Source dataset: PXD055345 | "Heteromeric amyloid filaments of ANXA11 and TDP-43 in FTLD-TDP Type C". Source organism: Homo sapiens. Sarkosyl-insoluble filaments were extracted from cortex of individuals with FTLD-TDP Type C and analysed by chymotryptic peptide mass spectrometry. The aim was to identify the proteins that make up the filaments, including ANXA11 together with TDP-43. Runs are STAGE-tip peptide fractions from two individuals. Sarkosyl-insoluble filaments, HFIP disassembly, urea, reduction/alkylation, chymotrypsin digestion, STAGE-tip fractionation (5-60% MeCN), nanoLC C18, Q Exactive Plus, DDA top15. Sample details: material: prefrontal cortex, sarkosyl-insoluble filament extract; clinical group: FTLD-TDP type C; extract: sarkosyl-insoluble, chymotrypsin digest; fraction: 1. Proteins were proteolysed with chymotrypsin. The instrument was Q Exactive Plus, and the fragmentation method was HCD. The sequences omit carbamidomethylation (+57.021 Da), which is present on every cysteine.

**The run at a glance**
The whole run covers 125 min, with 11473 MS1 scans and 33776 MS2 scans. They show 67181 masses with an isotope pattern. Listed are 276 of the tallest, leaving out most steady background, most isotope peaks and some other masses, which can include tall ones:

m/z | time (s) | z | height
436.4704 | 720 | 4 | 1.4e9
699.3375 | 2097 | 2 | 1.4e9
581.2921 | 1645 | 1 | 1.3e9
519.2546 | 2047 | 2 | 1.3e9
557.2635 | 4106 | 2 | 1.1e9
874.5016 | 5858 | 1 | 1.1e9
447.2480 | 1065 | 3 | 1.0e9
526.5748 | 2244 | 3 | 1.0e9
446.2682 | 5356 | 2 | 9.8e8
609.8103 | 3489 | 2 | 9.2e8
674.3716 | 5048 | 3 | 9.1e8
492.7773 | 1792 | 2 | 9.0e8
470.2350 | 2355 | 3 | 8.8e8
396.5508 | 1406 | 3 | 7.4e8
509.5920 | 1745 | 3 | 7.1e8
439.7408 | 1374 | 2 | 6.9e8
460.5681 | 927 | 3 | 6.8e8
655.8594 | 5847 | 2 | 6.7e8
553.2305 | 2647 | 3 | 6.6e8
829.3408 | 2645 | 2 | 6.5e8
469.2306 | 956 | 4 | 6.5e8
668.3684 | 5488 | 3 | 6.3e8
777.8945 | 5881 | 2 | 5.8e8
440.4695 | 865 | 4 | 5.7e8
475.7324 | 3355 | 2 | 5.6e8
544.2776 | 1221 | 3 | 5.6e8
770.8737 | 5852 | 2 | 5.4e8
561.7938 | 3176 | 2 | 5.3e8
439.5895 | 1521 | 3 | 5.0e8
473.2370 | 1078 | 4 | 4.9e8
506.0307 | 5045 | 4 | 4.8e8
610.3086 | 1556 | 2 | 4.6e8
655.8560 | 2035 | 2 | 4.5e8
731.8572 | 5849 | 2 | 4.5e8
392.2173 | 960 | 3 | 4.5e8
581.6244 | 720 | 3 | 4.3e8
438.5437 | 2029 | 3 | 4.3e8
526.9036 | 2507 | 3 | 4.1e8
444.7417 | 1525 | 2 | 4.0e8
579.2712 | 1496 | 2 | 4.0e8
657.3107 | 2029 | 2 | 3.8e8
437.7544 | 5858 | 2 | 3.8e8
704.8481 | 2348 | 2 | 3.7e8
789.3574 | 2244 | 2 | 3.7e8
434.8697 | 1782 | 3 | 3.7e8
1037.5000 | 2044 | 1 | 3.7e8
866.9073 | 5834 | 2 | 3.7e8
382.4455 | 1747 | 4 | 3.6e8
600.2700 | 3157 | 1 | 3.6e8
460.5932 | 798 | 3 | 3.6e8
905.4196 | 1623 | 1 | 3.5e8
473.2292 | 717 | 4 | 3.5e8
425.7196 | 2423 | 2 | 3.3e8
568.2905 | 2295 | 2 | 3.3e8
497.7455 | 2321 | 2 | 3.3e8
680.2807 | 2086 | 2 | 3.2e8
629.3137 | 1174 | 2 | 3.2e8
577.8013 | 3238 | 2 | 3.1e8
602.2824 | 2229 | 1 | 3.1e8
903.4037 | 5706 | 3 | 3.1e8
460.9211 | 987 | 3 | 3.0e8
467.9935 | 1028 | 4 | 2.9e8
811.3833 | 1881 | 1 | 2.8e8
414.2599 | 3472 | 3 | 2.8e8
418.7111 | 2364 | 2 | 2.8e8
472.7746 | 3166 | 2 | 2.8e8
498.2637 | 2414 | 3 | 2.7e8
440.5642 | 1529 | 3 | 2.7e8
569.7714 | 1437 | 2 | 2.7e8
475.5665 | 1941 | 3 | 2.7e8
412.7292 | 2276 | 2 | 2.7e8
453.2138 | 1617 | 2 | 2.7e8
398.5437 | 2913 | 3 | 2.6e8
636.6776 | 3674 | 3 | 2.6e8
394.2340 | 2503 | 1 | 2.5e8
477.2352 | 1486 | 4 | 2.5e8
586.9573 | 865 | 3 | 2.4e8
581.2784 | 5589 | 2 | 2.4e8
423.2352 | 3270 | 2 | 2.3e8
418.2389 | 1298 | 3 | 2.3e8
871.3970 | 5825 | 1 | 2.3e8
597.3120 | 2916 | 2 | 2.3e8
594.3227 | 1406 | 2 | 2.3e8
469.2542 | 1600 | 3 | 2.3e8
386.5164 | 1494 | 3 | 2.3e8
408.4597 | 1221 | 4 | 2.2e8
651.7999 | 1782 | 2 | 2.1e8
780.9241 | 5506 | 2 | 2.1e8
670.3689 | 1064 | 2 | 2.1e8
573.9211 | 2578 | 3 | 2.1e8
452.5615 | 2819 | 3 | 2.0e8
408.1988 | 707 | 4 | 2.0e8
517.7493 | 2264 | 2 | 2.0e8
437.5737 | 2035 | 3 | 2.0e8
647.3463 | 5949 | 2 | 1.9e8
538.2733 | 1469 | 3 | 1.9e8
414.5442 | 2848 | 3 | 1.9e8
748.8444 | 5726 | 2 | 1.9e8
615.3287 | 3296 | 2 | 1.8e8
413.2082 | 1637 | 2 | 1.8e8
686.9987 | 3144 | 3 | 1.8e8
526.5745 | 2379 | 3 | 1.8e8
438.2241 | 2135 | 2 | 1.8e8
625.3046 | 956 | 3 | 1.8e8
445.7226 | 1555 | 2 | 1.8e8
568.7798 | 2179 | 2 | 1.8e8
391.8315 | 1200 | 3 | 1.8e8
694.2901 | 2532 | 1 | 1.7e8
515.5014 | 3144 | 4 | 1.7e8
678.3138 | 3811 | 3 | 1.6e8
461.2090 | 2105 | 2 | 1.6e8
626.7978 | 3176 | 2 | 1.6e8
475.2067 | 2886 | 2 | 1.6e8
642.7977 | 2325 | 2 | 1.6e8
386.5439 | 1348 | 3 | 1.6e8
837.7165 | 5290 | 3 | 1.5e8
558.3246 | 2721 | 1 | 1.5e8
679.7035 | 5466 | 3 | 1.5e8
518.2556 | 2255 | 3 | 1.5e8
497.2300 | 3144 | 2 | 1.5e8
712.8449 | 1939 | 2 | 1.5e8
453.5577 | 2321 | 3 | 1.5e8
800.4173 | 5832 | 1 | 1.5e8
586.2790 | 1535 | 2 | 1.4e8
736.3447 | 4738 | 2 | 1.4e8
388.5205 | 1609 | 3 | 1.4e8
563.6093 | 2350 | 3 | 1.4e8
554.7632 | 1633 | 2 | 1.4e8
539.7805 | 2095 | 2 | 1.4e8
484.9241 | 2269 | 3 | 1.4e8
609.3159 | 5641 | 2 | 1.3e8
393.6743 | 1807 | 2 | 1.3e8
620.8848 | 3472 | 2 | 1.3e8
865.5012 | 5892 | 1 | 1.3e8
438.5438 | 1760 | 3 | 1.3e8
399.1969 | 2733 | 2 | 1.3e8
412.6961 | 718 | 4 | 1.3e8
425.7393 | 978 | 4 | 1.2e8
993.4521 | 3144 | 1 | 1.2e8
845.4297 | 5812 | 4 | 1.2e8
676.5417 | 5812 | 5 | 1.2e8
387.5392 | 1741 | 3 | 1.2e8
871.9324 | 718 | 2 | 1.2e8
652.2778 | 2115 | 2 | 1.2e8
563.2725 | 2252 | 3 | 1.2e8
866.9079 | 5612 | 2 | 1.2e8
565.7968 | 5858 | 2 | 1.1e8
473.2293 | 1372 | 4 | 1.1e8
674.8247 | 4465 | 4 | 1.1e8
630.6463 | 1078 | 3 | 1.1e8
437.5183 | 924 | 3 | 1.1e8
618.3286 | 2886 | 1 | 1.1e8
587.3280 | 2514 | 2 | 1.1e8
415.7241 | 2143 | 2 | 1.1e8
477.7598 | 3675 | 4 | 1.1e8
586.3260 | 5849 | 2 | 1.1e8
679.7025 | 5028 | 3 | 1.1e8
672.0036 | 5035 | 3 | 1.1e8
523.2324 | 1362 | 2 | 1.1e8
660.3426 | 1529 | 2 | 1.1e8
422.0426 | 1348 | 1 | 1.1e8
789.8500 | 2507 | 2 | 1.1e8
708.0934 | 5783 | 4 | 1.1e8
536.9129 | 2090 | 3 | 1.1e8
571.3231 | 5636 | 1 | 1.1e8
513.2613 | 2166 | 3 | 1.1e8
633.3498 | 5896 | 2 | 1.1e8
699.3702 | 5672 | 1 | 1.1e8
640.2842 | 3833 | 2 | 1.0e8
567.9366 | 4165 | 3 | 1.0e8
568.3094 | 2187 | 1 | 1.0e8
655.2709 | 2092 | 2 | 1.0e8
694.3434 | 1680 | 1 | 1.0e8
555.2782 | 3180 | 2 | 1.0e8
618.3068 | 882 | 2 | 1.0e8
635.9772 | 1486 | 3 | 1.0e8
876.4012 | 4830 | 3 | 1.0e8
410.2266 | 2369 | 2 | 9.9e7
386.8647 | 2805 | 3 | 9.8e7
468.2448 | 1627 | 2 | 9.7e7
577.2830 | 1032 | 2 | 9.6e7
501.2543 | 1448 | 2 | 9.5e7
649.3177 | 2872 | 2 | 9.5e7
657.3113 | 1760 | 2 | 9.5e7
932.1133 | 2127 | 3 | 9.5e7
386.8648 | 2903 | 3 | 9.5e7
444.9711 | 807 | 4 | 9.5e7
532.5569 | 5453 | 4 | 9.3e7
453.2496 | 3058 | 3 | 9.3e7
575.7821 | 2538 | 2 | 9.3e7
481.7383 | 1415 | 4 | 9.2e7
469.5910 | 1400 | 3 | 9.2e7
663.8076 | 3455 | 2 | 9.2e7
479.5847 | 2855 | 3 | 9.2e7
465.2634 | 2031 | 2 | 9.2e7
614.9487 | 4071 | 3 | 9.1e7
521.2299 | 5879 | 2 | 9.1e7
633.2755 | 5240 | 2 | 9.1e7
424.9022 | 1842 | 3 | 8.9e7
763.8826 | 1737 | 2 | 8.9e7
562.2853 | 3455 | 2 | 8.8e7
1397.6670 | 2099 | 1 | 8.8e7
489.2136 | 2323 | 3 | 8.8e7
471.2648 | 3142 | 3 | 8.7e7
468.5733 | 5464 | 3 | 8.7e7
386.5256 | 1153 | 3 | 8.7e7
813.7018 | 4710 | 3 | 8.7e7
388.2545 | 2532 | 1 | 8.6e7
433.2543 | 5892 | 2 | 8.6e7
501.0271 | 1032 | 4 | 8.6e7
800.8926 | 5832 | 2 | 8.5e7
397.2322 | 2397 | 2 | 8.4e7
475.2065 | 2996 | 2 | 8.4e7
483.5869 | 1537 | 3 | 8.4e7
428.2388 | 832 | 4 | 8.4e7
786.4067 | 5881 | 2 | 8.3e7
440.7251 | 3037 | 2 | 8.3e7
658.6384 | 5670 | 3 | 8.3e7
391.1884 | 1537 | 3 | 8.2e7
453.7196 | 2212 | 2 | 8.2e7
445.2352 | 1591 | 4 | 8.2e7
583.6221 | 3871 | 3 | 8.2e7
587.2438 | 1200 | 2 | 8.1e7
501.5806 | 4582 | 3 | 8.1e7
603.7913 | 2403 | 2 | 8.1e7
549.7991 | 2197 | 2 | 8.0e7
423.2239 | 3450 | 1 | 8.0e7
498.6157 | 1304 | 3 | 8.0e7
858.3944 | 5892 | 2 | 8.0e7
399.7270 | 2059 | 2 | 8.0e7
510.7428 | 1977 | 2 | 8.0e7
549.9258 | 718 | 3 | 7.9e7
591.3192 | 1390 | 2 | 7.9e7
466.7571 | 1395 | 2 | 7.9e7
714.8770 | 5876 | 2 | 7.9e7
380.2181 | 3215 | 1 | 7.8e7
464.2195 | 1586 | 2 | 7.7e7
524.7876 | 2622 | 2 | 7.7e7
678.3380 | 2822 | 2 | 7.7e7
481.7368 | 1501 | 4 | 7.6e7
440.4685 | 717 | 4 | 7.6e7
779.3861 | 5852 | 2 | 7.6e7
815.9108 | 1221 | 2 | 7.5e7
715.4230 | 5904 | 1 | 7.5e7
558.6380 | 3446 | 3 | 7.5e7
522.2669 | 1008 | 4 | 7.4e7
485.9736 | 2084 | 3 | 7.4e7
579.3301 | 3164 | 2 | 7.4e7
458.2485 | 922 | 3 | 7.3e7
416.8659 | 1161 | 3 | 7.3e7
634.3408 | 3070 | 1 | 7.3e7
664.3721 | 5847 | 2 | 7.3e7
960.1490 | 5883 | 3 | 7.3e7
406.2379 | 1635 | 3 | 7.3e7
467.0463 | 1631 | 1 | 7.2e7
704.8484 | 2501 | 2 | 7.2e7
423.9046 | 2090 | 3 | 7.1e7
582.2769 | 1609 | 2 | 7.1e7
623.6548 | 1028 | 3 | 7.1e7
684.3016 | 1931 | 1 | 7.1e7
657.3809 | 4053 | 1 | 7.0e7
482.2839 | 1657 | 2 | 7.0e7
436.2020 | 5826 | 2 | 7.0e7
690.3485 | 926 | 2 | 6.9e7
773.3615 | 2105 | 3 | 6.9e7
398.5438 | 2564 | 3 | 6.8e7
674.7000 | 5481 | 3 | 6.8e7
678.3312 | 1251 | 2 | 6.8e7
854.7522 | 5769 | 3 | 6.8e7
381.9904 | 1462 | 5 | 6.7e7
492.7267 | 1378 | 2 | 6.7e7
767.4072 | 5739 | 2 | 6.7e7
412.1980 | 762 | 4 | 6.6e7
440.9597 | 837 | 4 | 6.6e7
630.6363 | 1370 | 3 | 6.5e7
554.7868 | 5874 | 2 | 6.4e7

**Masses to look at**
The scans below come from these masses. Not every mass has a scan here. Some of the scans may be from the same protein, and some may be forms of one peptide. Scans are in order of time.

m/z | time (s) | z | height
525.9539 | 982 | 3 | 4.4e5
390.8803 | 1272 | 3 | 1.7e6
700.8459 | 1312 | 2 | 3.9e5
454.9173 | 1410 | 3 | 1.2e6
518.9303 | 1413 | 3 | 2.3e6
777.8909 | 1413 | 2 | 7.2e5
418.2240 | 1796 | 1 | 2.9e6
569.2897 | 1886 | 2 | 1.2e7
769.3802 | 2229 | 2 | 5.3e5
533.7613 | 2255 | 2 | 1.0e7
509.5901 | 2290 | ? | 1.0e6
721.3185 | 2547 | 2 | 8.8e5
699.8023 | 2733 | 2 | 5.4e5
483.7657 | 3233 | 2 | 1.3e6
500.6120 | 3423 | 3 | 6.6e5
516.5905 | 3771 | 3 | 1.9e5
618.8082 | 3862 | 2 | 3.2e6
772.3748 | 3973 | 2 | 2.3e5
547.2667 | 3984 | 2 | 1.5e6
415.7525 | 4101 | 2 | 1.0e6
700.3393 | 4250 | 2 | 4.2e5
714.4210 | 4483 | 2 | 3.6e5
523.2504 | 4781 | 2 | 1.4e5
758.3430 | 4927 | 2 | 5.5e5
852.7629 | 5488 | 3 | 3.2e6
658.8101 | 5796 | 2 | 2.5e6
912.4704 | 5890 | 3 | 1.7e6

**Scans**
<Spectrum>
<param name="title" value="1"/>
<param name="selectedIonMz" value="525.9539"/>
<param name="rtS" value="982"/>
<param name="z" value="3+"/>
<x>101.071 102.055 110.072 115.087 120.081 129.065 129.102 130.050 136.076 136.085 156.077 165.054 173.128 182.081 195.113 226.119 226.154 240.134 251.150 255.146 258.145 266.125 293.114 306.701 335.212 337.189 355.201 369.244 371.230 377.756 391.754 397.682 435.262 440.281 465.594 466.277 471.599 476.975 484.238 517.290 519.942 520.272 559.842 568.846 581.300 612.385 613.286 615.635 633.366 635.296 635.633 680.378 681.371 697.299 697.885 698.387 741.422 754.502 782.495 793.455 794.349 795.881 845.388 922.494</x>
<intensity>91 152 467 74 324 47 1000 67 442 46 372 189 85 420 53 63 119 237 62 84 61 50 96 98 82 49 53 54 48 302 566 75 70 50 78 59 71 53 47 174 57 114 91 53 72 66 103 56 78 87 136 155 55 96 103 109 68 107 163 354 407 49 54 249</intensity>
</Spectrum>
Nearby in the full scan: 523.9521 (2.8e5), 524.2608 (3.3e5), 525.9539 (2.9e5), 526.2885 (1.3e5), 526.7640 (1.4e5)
Peptide candidates:
  RKKQAGIPKEEEY (99%)
From: Trafficking protein particle complex subunit 1 (TRAPPC1, Q9Y5R8)
Interpreted peaks: 391.754: b7^2+ | 136.076: Y immonium | 182.081: y1 | 794.349: y6 | 782.495: b7 | 102.055: E immonium | 520.272: p-NH3^3+ | 698.387: b12^2+ isotope | 754.502: a7 | 697.885: b12^2+ | 306.701: b5^2+ | 293.114: y2-H2O | 697.299: y5 | 101.071: Q immonium | 559.842: b10-H2O^2+ | 335.212: b6^2+ | 633.366: b11^2+ | 397.682: y6^2+ | 612.385: b5 | 519.942: p-H2O^3+ | 568.846: b10^2+ | 440.281: b8^2+ | 484.238: internal PKEE

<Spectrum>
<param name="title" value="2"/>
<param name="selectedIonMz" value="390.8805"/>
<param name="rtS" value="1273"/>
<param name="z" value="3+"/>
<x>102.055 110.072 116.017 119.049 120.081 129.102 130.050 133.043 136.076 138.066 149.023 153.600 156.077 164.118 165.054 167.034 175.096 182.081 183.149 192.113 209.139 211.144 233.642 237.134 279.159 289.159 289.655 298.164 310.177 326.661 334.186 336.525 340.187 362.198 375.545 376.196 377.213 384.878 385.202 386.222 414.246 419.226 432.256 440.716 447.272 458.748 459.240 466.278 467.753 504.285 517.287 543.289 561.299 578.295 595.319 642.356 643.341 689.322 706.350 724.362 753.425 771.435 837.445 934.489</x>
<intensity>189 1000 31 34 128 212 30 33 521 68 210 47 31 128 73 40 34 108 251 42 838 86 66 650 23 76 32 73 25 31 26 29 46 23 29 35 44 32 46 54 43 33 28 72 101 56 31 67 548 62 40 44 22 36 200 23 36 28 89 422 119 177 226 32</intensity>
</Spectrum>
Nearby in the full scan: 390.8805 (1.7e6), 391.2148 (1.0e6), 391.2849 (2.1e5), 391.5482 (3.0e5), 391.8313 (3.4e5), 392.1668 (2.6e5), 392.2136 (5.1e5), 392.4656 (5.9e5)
Peptide candidates:
  HVPLEERKY (99%)
From: Vigilin (HDLBP, Q00341)
Interpreted peaks: 110.072: H immonium | 209.139: a2 | 237.134: b2 | 467.753: y7^2+ | 136.076: Y immonium | 724.362: y5 | 183.149: internal PL-CO | 837.445: y6 | 595.319: y4 | 102.055: E immonium | 753.425: internal PLEERK | 182.081: y1 | 447.272: b4 | 706.350: y5-H2O | 211.144: internal PL | 289.159: y4-H2O^2+ | 298.164: y4^2+ | 466.278: y3 | 233.642: y3^2+ | 458.748: y7-H2O^2+ | 340.187: internal PLE | 385.202: p-NH3^3+ | 543.289: internal EERK | 414.246: internal ERK | 517.287: y8^2+ | 578.295: y4-NH3 | 419.226: y6^2+ | 384.878: p-H2O^3+ | 459.240: y7-NH3^2+ | 334.186: b3 | 310.177: y2

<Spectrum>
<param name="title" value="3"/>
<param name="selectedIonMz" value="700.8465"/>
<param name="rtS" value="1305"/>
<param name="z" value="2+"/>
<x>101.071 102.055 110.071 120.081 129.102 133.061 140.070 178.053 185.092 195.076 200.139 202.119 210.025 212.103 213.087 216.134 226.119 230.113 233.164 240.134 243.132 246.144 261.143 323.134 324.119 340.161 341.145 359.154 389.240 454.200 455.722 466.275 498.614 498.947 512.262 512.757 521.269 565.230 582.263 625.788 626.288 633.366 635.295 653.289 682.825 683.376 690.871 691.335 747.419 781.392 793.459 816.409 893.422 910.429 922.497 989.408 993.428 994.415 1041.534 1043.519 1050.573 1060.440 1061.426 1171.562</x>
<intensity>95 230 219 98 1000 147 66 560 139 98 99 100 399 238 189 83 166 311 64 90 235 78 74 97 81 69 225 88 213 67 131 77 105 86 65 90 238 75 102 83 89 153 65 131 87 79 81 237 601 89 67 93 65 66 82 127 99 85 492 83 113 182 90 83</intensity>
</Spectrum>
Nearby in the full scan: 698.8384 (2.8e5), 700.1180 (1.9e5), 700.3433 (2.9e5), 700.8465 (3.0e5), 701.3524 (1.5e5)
Peptide candidates:
  QTEPQNNQAKEL selected as M+1 (90%)
From: Mitochondrial fission 1 protein (FIS1, Q9Y3D6)
Interpreted peaks: 1041.534: y9 | 230.113: b2 | 212.103: b2-H2O | 521.269: y9^2+ | 691.335: p-H2O^2+ | 243.132: y2-H2O | 102.055: E immonium | 341.145: b3-H2O | 389.240: y3 | 213.087: b2-NH3 | 582.263: internal PQNNQ | 202.119: a2 | 993.428: b9-H2O | 101.071: a1 | 816.409: y7 | 512.757: y9-NH3^2+ | 626.288: b11-NH3^2+ | 359.154: b3 | 994.415: b9-NH3 | 625.788: b11-H2O^2+ | 261.143: y2 | 340.161: internal PQN | 454.200: internal PQNN | 512.262: y9-H2O^2+

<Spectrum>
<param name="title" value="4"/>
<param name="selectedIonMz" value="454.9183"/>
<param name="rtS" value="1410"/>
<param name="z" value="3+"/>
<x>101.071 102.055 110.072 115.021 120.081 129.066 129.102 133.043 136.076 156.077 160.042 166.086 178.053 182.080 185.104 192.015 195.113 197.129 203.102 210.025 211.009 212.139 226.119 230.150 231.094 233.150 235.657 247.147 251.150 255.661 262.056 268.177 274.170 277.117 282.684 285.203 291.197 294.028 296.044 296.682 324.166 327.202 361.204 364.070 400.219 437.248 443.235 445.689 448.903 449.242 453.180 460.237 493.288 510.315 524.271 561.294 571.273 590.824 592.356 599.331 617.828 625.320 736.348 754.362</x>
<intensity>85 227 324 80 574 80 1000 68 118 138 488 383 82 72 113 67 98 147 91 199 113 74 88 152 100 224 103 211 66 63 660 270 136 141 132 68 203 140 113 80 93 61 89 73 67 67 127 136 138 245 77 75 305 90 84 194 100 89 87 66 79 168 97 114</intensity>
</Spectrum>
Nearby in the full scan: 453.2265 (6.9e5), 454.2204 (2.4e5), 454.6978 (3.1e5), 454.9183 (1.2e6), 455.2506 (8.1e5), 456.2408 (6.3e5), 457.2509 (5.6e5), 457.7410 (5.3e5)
Peptide candidates:
  KRPQVETKTEF (99%)
From: Raftlin-2 (RFTN2, Q52LD8)
Interpreted peaks: 120.081: F immonium | 166.086: y1 | 493.288: b4-NH3 | 268.177: b2-NH3 | 449.242: p-NH3^3+ | 102.055: E immonium | 247.147: b4-NH3^2+ | 625.320: y5 | 277.117: y2-H2O | 754.362: y6 | 736.348: y6-H2O | 510.315: b4 | 361.204: b6-NH3^2+ | 590.824: b10-NH3^2+ | 592.356: b5-NH3 | 101.071: Q immonium | 524.271: y4 | 296.682: b5-NH3^2+ | 617.828: y10^2+ | 460.237: internal ETKT | 285.203: b2 | 599.331: b10^2+ | 255.661: b4^2+

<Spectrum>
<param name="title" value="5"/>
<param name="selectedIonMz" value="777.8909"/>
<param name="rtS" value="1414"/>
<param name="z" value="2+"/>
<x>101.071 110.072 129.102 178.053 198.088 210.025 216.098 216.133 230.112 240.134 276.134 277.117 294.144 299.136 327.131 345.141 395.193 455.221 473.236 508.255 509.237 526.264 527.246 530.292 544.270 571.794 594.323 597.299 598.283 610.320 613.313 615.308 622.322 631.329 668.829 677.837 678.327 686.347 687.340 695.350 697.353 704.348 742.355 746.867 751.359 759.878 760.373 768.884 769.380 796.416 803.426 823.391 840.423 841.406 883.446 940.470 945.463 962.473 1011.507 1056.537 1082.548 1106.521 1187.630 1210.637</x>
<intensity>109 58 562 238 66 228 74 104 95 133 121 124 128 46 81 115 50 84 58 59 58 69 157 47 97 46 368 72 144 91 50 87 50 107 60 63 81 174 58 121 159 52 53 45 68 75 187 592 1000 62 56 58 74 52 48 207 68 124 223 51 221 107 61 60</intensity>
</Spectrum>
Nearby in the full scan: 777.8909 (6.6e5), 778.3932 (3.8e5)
Peptide candidates:
  QSEKAAGSVSKSTQF (99%)
From: Mitochondrial fission 1 protein (FIS1, Q9Y3D6)
Interpreted peaks: 769.380: p-NH3^2+ | 768.884: p-H2O^2+ | 1011.507: y10 | 1082.548: y11 | 940.470: y9 | 686.347: b14-H2O^2+ | 697.353: y6 | 527.246: b5-NH3 | 598.283: b6-NH3 | 294.144: y2 | 277.117: y2-NH3 | 695.350: b14^2+ | 276.134: y2-H2O | 345.141: b3 | 101.071: a1 | 631.329: b13^2+ | 216.133: internal SK | 544.270: b5 | 230.112: internal TQ | 610.320: y5 | 615.308: b6 | 455.221: b4-H2O | 327.131: b3-H2O | 216.098: b2 | 840.423: b9-H2O | 597.299: b6-H2O | 526.264: b5-H2O | 945.463: b10 | 198.088: b2-H2O | 796.416: y7 | 1210.637: y12 | 473.236: b4 | 841.406: b9-NH3 | 1056.537: b11-NH3 | 395.193: y3 | 622.322: b13-H2O^2+ | 883.446: y8 | 571.794: b12-H2O^2+

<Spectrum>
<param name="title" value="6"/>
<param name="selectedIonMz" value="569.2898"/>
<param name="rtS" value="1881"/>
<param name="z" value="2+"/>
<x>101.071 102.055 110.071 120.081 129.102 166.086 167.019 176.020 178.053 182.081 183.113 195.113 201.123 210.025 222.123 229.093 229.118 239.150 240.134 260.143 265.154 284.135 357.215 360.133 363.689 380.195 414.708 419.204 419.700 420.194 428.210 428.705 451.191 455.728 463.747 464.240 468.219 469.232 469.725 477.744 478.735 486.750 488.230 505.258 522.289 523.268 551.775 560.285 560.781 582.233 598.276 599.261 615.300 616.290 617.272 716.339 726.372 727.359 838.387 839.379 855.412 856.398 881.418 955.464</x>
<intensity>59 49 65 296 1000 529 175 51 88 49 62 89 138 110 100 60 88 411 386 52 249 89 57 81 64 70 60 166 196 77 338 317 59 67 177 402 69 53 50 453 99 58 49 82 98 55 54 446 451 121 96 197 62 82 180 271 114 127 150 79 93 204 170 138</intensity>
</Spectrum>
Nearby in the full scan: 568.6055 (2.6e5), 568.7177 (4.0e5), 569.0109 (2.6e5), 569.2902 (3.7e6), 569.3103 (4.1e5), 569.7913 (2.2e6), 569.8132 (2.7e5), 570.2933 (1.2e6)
Peptide candidates:
  QKGGNMKEVF (99%)
From: Creatine kinase B-type (CKB, P12277)
Interpreted peaks: 166.086: y1 | 477.744: b9-H2O^2+ | 560.781: p-NH3^2+ | 560.285: p-H2O^2+ | 239.150: b2-H2O | 240.134: b2-NH3 | 428.210: b8-H2O^2+ | 428.705: b8-NH3^2+ | 120.081: F immonium | 265.154: y2 | 856.398: b8-NH3 | 599.261: b6-NH3 | 881.418: y8 | 201.123: internal EV-CO | 955.464: b9-NH3 | 727.359: b7-NH3 | 726.372: b7-H2O | 522.289: y4 | 598.276: b6-H2O | 855.412: b8-H2O | 229.118: internal EV | 505.258: y9^2+ | 616.290: b6 | 360.133: internal GGNM | 468.219: b5-NH3 | 363.689: b7-H2O^2+ | 229.093: internal GGN | 101.071: a1 | 486.750: b9^2+ | 357.215: internal KEV | 260.143: internal MK | 102.055: E immonium

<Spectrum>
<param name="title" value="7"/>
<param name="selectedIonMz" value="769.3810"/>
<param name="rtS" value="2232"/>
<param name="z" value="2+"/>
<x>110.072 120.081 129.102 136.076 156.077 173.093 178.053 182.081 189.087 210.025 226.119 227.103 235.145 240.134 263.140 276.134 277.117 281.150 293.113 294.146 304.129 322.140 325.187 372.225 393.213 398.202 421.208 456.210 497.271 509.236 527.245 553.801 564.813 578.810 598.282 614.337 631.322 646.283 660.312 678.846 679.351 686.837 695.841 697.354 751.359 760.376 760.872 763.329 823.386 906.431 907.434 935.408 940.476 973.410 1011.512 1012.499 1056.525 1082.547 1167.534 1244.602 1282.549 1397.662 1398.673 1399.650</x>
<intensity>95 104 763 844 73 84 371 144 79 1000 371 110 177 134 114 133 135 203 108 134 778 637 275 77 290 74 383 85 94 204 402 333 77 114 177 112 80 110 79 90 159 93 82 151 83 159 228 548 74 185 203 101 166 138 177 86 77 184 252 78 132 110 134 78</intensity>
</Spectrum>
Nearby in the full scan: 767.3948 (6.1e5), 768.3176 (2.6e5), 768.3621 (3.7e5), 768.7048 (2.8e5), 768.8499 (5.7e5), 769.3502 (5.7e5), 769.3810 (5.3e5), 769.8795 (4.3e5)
Compared with scan 5, this peptide measures about 17.02 Da lighter. The peaks in common include that scan's y2, y6, y9, y10 and y11. Shifted by that mass, divided by the ion's charge: scan 5's b4 to 456.210, b5 to 527.245, b6 to 598.282, b14^2+ to 686.837.
Peptide candidates:
  [Gln->pyro-Glu]-QSEKAAGSVSKSTQF (99%)
From: Mitochondrial fission 1 protein (FIS1, Q9Y3D6)
Interpreted peaks: 527.245: b5 | 421.208: b9^2+ | 760.872: p-NH3^2+ | 509.236: b5-H2O | 1082.547: y11 | 1011.512: y10 | 598.282: b6 | 940.476: y9 | 760.376: p-H2O^2+ | 679.351: y6-H2O | 697.354: y6 | 277.117: y2-NH3 | 294.146: y2 | 276.134: y2-H2O | 120.081: F immonium | 686.837: b14^2+ | 456.210: b4 | 1244.602: b13 | 1056.525: b11 | 823.386: b9-H2O

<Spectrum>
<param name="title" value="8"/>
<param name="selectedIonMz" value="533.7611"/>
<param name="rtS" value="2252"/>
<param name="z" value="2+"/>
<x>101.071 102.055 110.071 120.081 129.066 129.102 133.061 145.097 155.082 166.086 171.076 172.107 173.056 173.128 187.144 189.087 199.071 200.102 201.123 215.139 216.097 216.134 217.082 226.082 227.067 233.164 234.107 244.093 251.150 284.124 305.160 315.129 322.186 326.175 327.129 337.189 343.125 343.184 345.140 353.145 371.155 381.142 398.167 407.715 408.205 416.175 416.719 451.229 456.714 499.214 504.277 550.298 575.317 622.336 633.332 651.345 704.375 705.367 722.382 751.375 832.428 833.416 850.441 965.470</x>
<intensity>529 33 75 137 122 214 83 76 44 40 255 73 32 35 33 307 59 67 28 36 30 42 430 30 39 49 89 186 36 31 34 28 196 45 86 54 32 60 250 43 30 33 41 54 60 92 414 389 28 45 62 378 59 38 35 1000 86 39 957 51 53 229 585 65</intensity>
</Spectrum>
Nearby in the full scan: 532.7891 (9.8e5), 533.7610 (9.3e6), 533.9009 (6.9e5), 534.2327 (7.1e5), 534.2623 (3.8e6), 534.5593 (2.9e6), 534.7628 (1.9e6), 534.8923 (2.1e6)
Peptide candidates:
  TDQATVERF (99%)
From: 1-acyl-sn-glycerol-3-phosphate acyltransferase gamma (AGPAT3, Q9NRZ7)
Interpreted peaks: 651.345: y5 | 722.382: y6 | 850.441: y7 | 101.071: Q immonium | 217.082: b2 | 416.719: y7-H2O^2+ | 451.229: y3 | 550.298: y4 | 189.087: a2 | 345.140: b3 | 833.416: y7-NH3 | 322.186: y2 | 244.093: internal DQ | 120.081: F immonium | 416.175: b4 | 327.129: b3-H2O | 704.375: y6-H2O | 172.107: internal QA-CO | 200.102: internal QA | 965.470: y8 | 199.071: b2-H2O | 832.428: y7-H2O | 326.175: y5^2+ | 499.214: b5-H2O | 398.167: b4-H2O | 166.086: y1 | 173.128: internal TV-CO | 633.332: y5-H2O | 305.160: y2-NH3 | 102.055: E immonium | 216.097: internal DQ-CO | 315.129: internal DQA | 201.123: internal TV

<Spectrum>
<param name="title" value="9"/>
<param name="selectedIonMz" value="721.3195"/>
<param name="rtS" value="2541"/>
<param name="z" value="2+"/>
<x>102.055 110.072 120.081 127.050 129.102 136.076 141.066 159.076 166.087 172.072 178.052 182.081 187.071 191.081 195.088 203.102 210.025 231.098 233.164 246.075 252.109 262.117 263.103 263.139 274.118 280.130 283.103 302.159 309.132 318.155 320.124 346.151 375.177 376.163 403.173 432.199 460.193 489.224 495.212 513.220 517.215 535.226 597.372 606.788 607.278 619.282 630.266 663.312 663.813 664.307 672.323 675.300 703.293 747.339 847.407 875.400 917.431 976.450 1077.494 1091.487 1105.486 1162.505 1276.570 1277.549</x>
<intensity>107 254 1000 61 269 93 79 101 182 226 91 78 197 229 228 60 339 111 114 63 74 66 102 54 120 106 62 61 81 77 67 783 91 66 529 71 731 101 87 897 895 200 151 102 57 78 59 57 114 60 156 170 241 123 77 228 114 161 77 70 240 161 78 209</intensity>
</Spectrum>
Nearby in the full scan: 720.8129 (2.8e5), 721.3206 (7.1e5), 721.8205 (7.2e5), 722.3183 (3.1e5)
Peptide candidates:
  GEFERQQTEGNF (99%)
From: Transcription elongation factor A protein-like 7 (TCEAL7, Q9BRU2)
Interpreted peaks: 120.081: F immonium | 1105.486: b9 | 875.400: b7 | 187.071: b2 | 166.087: y1 | 976.450: b8 | 1162.505: b10 | 747.339: b6 | 102.055: E immonium | 280.130: y2 | 263.103: y2-NH3 | 159.076: a2 | 619.282: b5 | 1276.570: b11 | 1077.494: a9 | 847.407: a7 | 1091.487: y9-NH3 | 320.124: y3-NH3 | 262.117: y2-H2O | 630.266: b11-NH3^2+

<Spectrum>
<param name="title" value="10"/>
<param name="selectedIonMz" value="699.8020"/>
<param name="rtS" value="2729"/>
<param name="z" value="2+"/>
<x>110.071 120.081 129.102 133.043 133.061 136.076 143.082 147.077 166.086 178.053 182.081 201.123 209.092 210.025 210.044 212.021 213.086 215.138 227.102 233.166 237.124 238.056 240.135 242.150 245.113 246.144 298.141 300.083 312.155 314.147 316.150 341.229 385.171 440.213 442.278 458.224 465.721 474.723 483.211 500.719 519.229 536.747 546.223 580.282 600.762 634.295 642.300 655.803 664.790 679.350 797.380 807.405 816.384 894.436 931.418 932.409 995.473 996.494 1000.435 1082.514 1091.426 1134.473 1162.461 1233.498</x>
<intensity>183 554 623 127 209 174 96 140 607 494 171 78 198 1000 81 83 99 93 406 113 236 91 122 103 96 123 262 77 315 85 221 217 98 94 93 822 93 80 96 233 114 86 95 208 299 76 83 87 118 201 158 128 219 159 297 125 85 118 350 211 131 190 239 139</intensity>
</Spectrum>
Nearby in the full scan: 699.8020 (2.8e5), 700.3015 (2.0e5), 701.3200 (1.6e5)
Peptide candidates: no peptide assigned

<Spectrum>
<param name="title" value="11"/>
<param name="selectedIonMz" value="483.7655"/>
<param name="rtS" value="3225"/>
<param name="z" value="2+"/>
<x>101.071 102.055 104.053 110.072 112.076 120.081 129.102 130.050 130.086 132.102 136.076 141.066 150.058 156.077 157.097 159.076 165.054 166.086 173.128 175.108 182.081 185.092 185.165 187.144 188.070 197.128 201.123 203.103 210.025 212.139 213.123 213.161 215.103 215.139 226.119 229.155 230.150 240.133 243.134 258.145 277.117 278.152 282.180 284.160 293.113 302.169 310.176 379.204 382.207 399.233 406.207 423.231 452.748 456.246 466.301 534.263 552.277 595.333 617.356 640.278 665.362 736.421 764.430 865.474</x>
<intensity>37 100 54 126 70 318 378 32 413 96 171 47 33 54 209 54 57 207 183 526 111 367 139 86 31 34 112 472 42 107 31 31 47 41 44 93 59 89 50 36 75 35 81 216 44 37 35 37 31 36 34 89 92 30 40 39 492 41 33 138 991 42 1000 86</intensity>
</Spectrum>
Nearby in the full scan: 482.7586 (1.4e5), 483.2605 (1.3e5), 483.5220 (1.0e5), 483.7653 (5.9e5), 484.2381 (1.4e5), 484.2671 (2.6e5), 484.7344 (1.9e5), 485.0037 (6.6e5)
Peptide candidates:
  TTVIERTF (99%)
From: RAC-gamma serine/threonine-protein kinase (AKT3, Q9Y243) (or a close relative)
Interpreted peaks: 764.430: y6 | 665.362: y5 | 175.108: a2 | 552.277: y4 | 203.103: b2 | 185.092: b2-H2O | 120.081: F immonium | 284.160: b3-H2O | 166.086: y1 | 173.128: internal TV-CO | 185.165: internal VI-CO | 201.123: internal TV | 102.055: E immonium | 423.231: y3 | 865.474: y7 | 243.134: internal IE | 215.139: internal IE-CO | 534.263: y4-H2O | 302.169: b3 | 399.233: internal IER | 406.207: y3-NH3 | 213.161: internal VI

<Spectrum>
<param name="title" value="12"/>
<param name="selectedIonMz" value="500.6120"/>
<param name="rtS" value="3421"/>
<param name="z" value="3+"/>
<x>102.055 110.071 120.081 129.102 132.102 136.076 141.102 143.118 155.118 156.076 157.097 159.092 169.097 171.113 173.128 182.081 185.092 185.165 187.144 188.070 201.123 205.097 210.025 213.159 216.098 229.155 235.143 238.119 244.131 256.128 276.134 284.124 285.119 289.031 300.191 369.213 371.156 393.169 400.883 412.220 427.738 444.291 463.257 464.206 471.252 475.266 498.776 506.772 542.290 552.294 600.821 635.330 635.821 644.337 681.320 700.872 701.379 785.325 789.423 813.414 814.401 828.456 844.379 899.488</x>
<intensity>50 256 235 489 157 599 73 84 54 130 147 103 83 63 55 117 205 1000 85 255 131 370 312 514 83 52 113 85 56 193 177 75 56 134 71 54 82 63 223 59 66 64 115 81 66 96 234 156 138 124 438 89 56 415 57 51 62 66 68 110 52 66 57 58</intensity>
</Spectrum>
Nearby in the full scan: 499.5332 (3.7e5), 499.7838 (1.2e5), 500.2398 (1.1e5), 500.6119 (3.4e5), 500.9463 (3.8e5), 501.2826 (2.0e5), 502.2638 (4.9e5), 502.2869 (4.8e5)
Peptide candidates:
  VLSPADKTNVKAAW (99%)
From: Hemoglobin subunit alpha (HBA1, P69905) (or a close relative)
Interpreted peaks: 185.165: a2 | 213.159: b2 | 600.821: y11^2+ | 644.337: y12^2+ | 205.097: y1 | 400.883: y11^3+ | 256.128: internal SPA | 276.134: y2 | 552.294: y10^2+ | 159.092: W immonium | 475.266: y4 | 635.330: y12-H2O^2+ | 238.119: internal SPA-H2O | 371.156: internal SPAD | 284.124: internal PAD | 300.191: b3 | 789.423: y7 | 701.379: y13^2+ isotope | 412.220: internal PADK | 635.821: y12-NH3^2+ | 369.213: internal LSPA | 700.872: y13^2+

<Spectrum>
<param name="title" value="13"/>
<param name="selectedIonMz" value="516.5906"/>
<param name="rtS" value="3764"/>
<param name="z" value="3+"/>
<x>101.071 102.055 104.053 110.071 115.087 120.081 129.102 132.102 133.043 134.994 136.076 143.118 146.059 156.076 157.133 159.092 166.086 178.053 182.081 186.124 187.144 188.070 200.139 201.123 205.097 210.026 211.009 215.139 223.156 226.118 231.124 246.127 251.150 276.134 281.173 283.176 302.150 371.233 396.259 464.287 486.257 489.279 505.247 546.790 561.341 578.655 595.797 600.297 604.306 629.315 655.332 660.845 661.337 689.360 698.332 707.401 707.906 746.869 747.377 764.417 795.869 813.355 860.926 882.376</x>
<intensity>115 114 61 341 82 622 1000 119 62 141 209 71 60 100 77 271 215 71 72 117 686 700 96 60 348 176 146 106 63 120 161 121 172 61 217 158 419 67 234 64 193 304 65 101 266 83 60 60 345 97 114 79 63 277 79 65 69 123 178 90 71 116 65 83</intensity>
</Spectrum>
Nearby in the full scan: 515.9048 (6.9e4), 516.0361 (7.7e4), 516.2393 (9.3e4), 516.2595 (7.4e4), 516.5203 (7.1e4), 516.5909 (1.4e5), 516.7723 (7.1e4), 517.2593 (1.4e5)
Peptide candidates:
  KLEDPDDSSPGKIF (99%)
From: Raftlin-2 (RFTN2, Q52LD8)
Interpreted peaks: 120.081: F immonium | 561.341: y5 | 281.173: y5^2+ | 166.086: y1 | 486.257: b4 | 813.355: b7 | 102.055: E immonium | 882.376: b8-H2O | 698.332: b6 | 371.233: b3 | 464.287: y4

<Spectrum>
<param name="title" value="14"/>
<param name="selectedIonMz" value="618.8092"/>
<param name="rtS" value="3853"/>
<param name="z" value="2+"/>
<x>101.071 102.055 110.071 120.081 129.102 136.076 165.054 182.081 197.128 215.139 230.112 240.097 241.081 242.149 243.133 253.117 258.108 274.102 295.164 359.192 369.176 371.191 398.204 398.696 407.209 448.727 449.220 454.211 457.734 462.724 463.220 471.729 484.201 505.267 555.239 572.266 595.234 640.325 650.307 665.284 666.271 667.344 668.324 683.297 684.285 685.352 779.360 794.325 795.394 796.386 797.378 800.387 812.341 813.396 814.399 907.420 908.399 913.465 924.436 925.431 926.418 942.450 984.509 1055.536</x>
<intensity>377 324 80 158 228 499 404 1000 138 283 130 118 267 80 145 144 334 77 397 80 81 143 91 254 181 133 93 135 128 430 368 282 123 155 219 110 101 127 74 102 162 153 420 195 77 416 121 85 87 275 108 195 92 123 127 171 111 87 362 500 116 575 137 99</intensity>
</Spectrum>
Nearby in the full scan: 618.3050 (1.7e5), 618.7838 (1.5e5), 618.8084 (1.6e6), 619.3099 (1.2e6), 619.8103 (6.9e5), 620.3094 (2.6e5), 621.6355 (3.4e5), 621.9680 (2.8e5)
Peptide candidates:
  QEKDALQEIY (99%)
From: 1-acyl-sn-glycerol-3-phosphate acyltransferase gamma (AGPAT3, Q9NRZ7)
Interpreted peaks: 182.081: y1 | 942.450: b8 | 925.431: b8-NH3 | 136.076: Y immonium | 462.724: b8-H2O^2+ | 668.324: b6-NH3 | 685.352: b6 | 295.164: y2 | 101.071: a1 | 463.220: b8-NH3^2+ | 924.436: b8-H2O | 258.108: b2 | 102.055: E immonium | 215.139: internal EI-CO | 471.729: b8^2+ | 796.386: b7-NH3 | 241.081: b2-NH3 | 398.696: b7-NH3^2+ | 555.239: b5-NH3 | 407.209: b7^2+ | 667.344: b6-H2O | 243.133: internal EI | 371.191: internal LQE | 230.112: a2 | 484.201: b4-NH3 | 240.097: b2-H2O | 572.266: b5 | 1055.536: b9 | 398.204: b7-H2O^2+ | 795.394: b7-H2O | 369.176: b3-NH3 | 242.149: internal LQ

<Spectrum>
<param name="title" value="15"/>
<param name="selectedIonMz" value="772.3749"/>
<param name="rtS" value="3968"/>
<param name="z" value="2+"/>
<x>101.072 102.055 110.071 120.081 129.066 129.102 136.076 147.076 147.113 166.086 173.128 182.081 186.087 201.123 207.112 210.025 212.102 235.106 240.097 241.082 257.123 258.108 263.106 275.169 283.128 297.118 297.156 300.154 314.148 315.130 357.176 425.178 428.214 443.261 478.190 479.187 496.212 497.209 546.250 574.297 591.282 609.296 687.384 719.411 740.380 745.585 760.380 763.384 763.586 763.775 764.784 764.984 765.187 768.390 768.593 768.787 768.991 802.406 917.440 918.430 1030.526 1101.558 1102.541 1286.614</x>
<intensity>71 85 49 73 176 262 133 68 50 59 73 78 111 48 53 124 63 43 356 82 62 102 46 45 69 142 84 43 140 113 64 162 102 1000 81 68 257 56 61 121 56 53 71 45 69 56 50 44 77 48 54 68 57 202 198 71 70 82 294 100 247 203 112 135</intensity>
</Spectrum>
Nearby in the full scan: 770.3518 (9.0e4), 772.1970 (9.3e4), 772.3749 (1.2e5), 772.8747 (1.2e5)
Peptide candidates:
  EQGQAIDDLMPAQK (99%)
From: Creatine kinase B-type (CKB, P12277)
Interpreted peaks: 443.261: y4 | 240.097: b2-H2O | 917.440: y8 | 129.102: y1-H2O | 496.212: b5-H2O | 1030.526: y9 | 1101.558: y10 | 425.178: b4-H2O | 297.118: b3-H2O | 314.148: internal QGQ | 574.297: y5 | 315.130: b3 | 186.087: internal QG | 258.108: b2 | 428.214: internal QAID | 102.055: a1 | 297.156: internal PAQ | 241.082: b2-NH3 | 802.406: y7 | 101.072: Q immonium | 687.384: y6 | 257.123: internal GQA | 609.296: b6-H2O | 147.113: y1 | 275.169: y2 | 300.154: internal AID

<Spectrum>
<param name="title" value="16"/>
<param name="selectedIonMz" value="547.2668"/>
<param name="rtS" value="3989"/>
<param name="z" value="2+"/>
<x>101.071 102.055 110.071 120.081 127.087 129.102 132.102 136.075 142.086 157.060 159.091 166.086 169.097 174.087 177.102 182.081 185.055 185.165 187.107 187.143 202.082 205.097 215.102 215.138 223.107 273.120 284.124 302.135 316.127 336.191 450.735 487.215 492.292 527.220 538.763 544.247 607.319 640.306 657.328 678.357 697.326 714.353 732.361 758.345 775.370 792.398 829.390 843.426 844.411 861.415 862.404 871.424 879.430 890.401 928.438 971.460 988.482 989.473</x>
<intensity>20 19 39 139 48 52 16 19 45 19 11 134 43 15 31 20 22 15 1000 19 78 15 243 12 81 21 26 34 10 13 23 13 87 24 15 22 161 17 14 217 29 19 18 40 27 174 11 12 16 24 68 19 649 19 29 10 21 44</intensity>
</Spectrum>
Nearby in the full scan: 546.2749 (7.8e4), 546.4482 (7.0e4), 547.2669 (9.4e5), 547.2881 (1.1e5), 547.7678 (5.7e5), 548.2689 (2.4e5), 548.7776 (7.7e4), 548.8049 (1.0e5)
Peptide candidates:
  DVSNADRLGF (99%)
From: Creatine kinase B-type (CKB, P12277)
Interpreted peaks: 187.107: a2 | 879.430: y8 | 215.102: b2 | 678.357: y6 | 792.398: y7 | 607.319: y5 | 120.081: F immonium | 166.086: y1 | 492.292: y4 | 223.107: y2 | 202.082: internal SN | 862.404: y8-NH3 | 758.345: b7 | 302.135: b3 | 928.438: b9 | 775.370: y7-NH3 | 284.124: b3-H2O | 861.415: y8-H2O | 273.120: internal SNA | 871.424: b8 | 205.097: y2-H2O | 174.087: internal SN-CO | 487.215: b5 | 336.191: y3 | 843.426: a8

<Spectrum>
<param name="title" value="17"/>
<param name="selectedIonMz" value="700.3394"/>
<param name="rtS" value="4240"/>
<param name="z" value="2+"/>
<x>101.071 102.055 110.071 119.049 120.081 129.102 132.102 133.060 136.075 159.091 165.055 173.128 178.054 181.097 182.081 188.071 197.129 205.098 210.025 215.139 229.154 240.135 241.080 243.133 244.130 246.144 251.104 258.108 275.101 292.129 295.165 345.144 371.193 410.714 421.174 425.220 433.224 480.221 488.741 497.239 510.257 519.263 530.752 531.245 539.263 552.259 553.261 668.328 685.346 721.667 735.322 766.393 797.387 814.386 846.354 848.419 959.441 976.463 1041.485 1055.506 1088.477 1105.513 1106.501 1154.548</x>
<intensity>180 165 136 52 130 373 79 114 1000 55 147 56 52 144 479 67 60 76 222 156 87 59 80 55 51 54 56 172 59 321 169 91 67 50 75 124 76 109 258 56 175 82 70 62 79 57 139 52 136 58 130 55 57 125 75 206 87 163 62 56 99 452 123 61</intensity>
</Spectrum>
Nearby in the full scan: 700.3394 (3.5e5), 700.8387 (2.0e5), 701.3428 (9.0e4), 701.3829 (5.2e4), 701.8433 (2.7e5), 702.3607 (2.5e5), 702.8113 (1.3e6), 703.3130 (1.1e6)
Against scan 14, this peptide measures about 163.06 Da heavier. The peaks in common include that scan's y1 and y2. Shifted by that mass, divided by the ion's charge: that scan's b2 to 421.174 (b3 here), b5 to 735.322 (b6 here), b6 to 848.419 (b7 here), b7^2+ to 488.741 (b8^2+ here), b8 to 1105.513 (b9 here).
Peptide candidates:
  YQEKDALQEIY (99%)
From: 1-acyl-sn-glycerol-3-phosphate acyltransferase gamma (AGPAT3, Q9NRZ7)
Interpreted peaks: 136.075: Y immonium | 182.081: y1 | 1105.513: b9 | 292.129: b2 | 488.741: b8^2+ | 848.419: b7 | 101.071: Q immonium | 258.108: internal QE | 295.165: y2 | 102.055: E immonium | 976.463: b8 | 215.139: internal EI-CO | 553.261: b9^2+ | 735.322: b6 | 480.221: b8-NH3^2+ | 1088.477: b9-NH3 | 959.441: b8-NH3 | 421.174: b3 | 371.193: internal LQE | 275.101: b2-NH3 | 552.259: y4 | 243.133: internal EI | 244.130: internal KD

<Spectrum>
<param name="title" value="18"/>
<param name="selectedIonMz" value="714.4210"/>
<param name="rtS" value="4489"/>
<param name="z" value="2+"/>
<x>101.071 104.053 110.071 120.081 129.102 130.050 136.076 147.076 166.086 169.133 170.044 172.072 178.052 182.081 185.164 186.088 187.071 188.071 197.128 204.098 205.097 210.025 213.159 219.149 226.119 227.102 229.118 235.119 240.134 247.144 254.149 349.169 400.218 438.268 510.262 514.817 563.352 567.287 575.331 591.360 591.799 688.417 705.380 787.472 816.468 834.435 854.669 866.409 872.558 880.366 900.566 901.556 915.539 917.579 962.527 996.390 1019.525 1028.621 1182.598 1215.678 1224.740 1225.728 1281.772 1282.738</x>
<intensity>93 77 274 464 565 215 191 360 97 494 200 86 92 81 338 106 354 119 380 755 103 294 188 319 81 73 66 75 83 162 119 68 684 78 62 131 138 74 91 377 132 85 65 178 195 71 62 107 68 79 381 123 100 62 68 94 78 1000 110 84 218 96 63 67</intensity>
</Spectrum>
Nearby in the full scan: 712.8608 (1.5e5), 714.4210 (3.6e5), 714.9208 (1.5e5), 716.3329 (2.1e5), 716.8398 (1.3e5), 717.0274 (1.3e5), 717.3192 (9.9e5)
Peptide candidates:
  IVGAIHPVIQPVGQ (99%)
From: Raftlin-2 (RFTN2, Q52LD8)
Interpreted peaks: 1028.621: b10 | 204.098: y2 | 400.218: y4 | 169.133: internal PV-CO | 900.566: b9 | 197.128: internal PV | 591.360: b6 | 147.076: y1 | 187.071: y2-NH3 | 185.164: a2 | 110.071: H immonium | 1224.740: b12 | 130.050: y1-NH3 | 213.159: b2 | 787.472: b8 | 563.352: b11^2+ | 514.817: b10^2+ | 254.149: internal PVG | 186.088: y2-H2O | 101.071: Q immonium | 688.417: b7 | 1215.678: y12 | 226.119: internal QP | 438.268: internal PVIQ | 235.119: internal HP | 1281.772: b13

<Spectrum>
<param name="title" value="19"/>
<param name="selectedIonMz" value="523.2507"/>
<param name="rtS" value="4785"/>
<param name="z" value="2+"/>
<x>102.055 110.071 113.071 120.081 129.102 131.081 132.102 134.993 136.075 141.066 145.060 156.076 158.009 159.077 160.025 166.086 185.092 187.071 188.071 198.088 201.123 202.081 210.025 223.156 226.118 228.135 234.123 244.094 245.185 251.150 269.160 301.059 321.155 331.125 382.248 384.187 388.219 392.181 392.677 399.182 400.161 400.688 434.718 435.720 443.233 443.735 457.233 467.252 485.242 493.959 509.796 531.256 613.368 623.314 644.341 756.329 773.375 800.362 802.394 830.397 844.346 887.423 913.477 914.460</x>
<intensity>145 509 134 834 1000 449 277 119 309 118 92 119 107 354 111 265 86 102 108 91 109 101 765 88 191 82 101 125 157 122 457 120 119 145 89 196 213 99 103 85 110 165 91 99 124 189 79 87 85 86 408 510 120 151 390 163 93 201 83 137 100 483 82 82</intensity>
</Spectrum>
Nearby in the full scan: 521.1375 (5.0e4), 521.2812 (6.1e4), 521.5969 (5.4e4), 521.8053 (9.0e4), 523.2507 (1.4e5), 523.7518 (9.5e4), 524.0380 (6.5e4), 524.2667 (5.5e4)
Peptide candidates:
  ASGGEIFDHL (99%)
From: Serine/threonine-protein kinase SIK3 (SIK3, Q9Y2K2)
Interpreted peaks: 120.081: F immonium | 531.256: y4 | 110.071: H immonium | 887.423: y8 | 269.160: y2 | 131.081: a2 | 644.341: y5 | 159.077: b2 | 132.102: y1 | 384.187: y3 | 331.125: internal SGGE | 102.055: E immonium | 830.397: y7 | 244.094: internal GGE | 251.150: y2-H2O | 141.066: b2-H2O | 400.161: internal FDH | 202.081: internal SGG | 773.375: y6 | 198.088: b3-H2O

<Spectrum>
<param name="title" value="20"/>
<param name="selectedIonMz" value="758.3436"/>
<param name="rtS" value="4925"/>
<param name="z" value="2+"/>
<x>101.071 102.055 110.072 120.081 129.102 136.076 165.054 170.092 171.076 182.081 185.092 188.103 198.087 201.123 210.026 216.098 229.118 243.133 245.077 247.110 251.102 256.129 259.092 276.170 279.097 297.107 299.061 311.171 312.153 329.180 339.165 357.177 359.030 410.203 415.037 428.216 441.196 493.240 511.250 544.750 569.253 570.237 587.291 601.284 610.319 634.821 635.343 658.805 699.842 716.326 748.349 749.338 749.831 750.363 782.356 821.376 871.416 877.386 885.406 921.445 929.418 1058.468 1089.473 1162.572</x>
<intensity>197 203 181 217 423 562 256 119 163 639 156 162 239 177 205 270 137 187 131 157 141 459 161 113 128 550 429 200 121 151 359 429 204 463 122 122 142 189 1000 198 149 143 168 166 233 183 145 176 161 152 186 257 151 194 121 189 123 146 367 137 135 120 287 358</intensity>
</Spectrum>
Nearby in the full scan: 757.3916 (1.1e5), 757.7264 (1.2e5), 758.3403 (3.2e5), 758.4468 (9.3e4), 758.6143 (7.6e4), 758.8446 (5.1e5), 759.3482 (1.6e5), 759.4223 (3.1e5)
Peptide candidates:
  QSLEEFKEDIDY (99%)
From: Transcription elongation factor A protein-like 7 (TCEAL7, Q9BRU2)
Interpreted peaks: 182.081: y1 | 136.076: Y immonium | 297.107: y2 | 1089.473: b9-NH3 | 216.098: b2 | 749.338: p-H2O^2+ | 198.087: b2-H2O | 120.081: F immonium | 102.055: E immonium | 311.171: b3-H2O | 544.750: b9-H2O^2+ | 101.071: a1 | 658.805: b11-H2O^2+ | 601.284: b10-H2O^2+ | 188.103: a2 | 716.326: b6-H2O | 749.831: p-NH3^2+ | 329.180: b3 | 569.253: b5-H2O | 570.237: b5-NH3 | 441.196: b4-NH3 | 929.418: y7 | 279.097: y2-H2O | 312.153: b3-NH3 | 782.356: y6 | 1058.468: y8

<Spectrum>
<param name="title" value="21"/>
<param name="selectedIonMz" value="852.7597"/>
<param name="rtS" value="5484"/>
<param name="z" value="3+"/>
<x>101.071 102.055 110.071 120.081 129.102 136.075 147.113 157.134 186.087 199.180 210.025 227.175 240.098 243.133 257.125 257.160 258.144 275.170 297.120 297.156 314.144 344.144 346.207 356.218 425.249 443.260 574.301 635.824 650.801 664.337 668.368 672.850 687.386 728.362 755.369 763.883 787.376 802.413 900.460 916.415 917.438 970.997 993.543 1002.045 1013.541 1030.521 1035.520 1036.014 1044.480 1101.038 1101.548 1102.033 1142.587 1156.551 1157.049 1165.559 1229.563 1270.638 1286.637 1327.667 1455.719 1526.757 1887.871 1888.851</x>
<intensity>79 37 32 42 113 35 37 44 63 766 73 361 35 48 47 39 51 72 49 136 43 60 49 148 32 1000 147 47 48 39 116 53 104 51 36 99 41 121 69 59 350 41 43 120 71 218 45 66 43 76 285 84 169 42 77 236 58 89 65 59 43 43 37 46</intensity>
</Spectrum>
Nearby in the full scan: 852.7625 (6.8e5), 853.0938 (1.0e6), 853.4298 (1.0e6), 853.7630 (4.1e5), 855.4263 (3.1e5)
Relative to scan 15, this peptide measures about 1012.52 Da heavier. Recurring here: that scan's y2, y4, y5, y6, y7, y8, y9 and y10. Shifted by that mass: that scan's b2 to 1270.638 (b10 here), b3 to 1327.667 (b11 here).
Peptide candidates:
  LIEMEQRLEQGQAIDDLMPAQK (90%)
From: Creatine kinase B-type (CKB, P12277)
Interpreted peaks: 443.260: y4 | 199.180: a2 | 227.175: b2 | 917.438: y8 | 1101.548: y10 | 1165.559: y20^2+ | 1030.521: y9 | 1142.587: b9 | 356.218: b3 | 574.301: y5 | 297.156: internal PAQ | 802.413: y7 | 129.102: y1-H2O | 687.386: y6 | 763.883: b13^2+ | 1270.638: b10 | 101.071: Q immonium | 1157.049: y20-NH3^2+ | 1101.038: y19^2+ | 275.170: y2 | 1013.541: b8 | 900.460: b7 | 1036.014: y18^2+ isotope | 1286.637: y12 | 186.087: internal QG | 344.144: internal IDD | 1327.667: b11 | 258.144: y2-NH3 | 728.362: b12^2+ | 346.207: y3 | 243.133: internal IE | 635.824: b10^2+ | 257.125: internal GQA | 1035.520: y18^2+ | 1455.719: b12 | 314.144: internal QGQ | 1526.757: b13 | 1156.551: y20-H2O^2+ | 970.997: y17^2+ | 664.337: b11^2+ | 257.160: y2-H2O | 147.113: y1 | 102.055: E immonium | 755.369: b13-NH3^2+ | 425.249: y4-H2O

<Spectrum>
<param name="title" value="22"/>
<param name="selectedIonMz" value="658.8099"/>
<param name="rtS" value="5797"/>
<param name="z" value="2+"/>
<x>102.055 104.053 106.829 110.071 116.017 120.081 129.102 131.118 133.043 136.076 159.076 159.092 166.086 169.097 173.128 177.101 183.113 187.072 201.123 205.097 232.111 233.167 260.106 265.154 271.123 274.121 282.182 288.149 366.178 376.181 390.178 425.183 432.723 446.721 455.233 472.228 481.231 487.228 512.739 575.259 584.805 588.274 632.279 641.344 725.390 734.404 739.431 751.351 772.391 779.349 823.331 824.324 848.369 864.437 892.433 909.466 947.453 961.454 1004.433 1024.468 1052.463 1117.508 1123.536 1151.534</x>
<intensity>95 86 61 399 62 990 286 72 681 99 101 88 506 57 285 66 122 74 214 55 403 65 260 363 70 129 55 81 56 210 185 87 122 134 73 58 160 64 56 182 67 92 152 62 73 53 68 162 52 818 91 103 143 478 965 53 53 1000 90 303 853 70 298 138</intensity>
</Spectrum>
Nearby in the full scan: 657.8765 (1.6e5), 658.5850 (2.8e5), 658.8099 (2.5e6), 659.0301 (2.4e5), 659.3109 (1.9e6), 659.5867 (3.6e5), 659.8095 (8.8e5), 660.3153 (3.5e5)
Peptide candidates:
  MRTGEGFLCVF (99%)
From: GTPase KRas (KRAS, P01116) (or a close relative)
Interpreted peaks: 120.081: F immonium | 892.433: b8 | 1052.463: b9 | 779.349: b7 | 133.043: C(cam) immonium | 166.086: y1 | 864.437: a8 | 232.111: internal CV-CO | 265.154: y2 | 1024.468: a9 | 1123.536: a10 | 260.106: internal CV | 390.178: b7^2+ | 575.259: b5 | 751.351: a7 | 632.279: b6 | 1151.534: b10 | 446.721: b8^2+ | 274.121: internal LC | 159.076: internal TG | 102.055: E immonium | 425.183: y3 | 104.053: M immonium | 288.149: b2 | 187.072: internal GE | 271.123: b2-NH3 | 177.101: internal GF-CO | 205.097: internal GF

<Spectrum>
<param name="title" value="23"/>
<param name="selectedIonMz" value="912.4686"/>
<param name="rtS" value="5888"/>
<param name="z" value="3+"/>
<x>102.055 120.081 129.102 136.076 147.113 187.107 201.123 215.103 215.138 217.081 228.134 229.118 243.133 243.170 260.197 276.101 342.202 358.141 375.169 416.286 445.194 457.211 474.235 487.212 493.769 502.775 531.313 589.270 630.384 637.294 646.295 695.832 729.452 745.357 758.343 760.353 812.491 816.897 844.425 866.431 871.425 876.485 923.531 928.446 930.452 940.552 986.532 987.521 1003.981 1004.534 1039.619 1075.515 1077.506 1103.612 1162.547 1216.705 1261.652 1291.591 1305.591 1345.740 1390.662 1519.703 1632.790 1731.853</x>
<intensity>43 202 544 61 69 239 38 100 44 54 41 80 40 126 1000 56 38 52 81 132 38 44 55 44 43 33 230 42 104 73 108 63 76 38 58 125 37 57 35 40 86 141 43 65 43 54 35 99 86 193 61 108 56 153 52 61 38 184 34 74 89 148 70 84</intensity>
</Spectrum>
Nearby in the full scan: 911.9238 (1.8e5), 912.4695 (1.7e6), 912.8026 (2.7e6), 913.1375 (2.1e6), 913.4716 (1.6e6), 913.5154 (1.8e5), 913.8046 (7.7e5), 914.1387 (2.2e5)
Compared with scan 16, this peptide measures about 1641.86 Da heavier. Shared peaks include scan 16's b2, b5, b7, b8 and b9.
Peptide candidates:
  DVSNADRLGFSEVELVQM[Oxidation]VVDGVKL (99%)
From: Creatine kinase B-type (CKB, P12277)
Interpreted peaks: 260.197: y2 | 187.107: a2 | 531.313: y5 | 120.081: F immonium | 1291.591: b12 | 1103.612: y10 | 1519.703: b14 | 876.485: y8 | 416.286: y4 | 243.170: y2-NH3 | 760.353: b14^2+ | 1075.515: b10 | 646.295: b12^2+ | 630.384: y6 | 215.103: b2 | 987.521: y9-NH3 | 1390.662: b13 | 1003.981: b18^2+ | 871.425: b8 | 1731.853: b16 | 375.169: internal VQM[Oxidation] | 229.118: internal EV | 729.452: y7 | 1345.740: y12 | 637.294: b12-H2O^2+ | 1632.790: b15 | 928.446: b9 | 695.832: b13^2+ | 1039.619: y10-CH4SO | 1216.705: y11 | 758.343: b7 | 816.897: b15^2+ | 276.101: internal QM[Oxidation] | 474.235: internal VQM[Oxidation]V | 217.081: internal SE | 1162.547: b11 | 487.212: b5 | 215.138: internal EL-CO | 493.769: y9-H2O^2+ | 102.055: E immonium | 930.452: b17^2+ | 228.134: internal VQ | 866.431: b16^2+ | 243.133: internal EL | 201.123: internal EV-CO | 342.202: internal VEL | 445.194: internal SEVE | 812.491: y8-CH4SO | 986.532: y9-H2O | 502.775: y9^2+

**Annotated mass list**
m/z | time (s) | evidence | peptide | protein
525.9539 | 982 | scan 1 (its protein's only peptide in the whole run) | RKKQAGIPKEEEY | TRAPPC1 (rests on one peptide)
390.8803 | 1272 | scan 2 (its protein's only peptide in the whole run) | HVPLEERKY | HDLBP (rests on one peptide)
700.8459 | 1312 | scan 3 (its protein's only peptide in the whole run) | QTEPQNNQAKEL selected as M+1 | FIS1 (rests on one peptide)
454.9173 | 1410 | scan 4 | KRPQVETKTEF | RFTN2
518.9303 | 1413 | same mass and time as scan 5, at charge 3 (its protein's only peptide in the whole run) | QSEKAAGSVSKSTQF | FIS1 (rests on one peptide)
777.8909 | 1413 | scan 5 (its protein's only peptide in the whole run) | QSEKAAGSVSKSTQF | FIS1 (rests on one peptide)
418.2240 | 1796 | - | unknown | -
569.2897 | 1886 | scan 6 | QKGGNMKEVF | CKB
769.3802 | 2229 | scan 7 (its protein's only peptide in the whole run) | [Gln->pyro-Glu]-QSEKAAGSVSKSTQF | FIS1 (rests on one peptide)
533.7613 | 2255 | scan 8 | TDQATVERF | AGPAT3
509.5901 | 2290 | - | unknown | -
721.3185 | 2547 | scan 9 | GEFERQQTEGNF | TCEAL7
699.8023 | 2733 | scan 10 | unknown | -
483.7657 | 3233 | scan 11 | TTVIERTF | AKT3 (or a close relative)
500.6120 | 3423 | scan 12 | VLSPADKTNVKAAW | HBA1 (or a close relative)
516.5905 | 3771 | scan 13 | KLEDPDDSSPGKIF | RFTN2
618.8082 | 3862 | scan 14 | QEKDALQEIY | AGPAT3
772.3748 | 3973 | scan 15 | EQGQAIDDLMPAQK | CKB
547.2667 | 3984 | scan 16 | DVSNADRLGF | CKB
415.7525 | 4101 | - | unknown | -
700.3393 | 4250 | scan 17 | YQEKDALQEIY | AGPAT3
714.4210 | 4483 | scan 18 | IVGAIHPVIQPVGQ | RFTN2
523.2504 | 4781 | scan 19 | ASGGEIFDHL | SIK3
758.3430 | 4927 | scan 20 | QSLEEFKEDIDY | TCEAL7
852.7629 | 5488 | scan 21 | LIEMEQRLEQGQAIDDLMPAQK | CKB
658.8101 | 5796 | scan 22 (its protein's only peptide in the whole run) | MRTGEGFLCVF | KRAS (or a close relative) (rests on one peptide)
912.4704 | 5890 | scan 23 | DVSNADRLGFSEVELVQM[Oxidation]VVDGVKL | CKB

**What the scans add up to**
- Scans 3, 5 and 7: 2 peptides of Mitochondrial fission 1 protein (FIS1, Q9Y3D6). These scans cover residues 22-36 and 99-110 of its 152 residues.
- Scans 4, 13 and 18: 3 peptides of Raftlin-2 (RFTN2, Q52LD8). These scans cover residues 7-20, 24-34 and 75-88 of its 501 residues.
- Scans 6, 15, 16, 21 and 23: 5 peptides of Creatine kinase B-type (CKB, P12277). These scans cover residues 241-250 and 335-381 of its 381 residues.
- Scans 8, 14 and 17: 3 peptides of 1-acyl-sn-glycerol-3-phosphate acyltransferase gamma (AGPAT3, Q9NRZ7). These scans cover residues 77-85 and 278-288 of its 376 residues.
- Scans 9 and 20: 2 peptides of Transcription elongation factor A protein-like 7 (TCEAL7, Q9BRU2). These scans cover residues 26-37 and 43-54 of its 100 residues.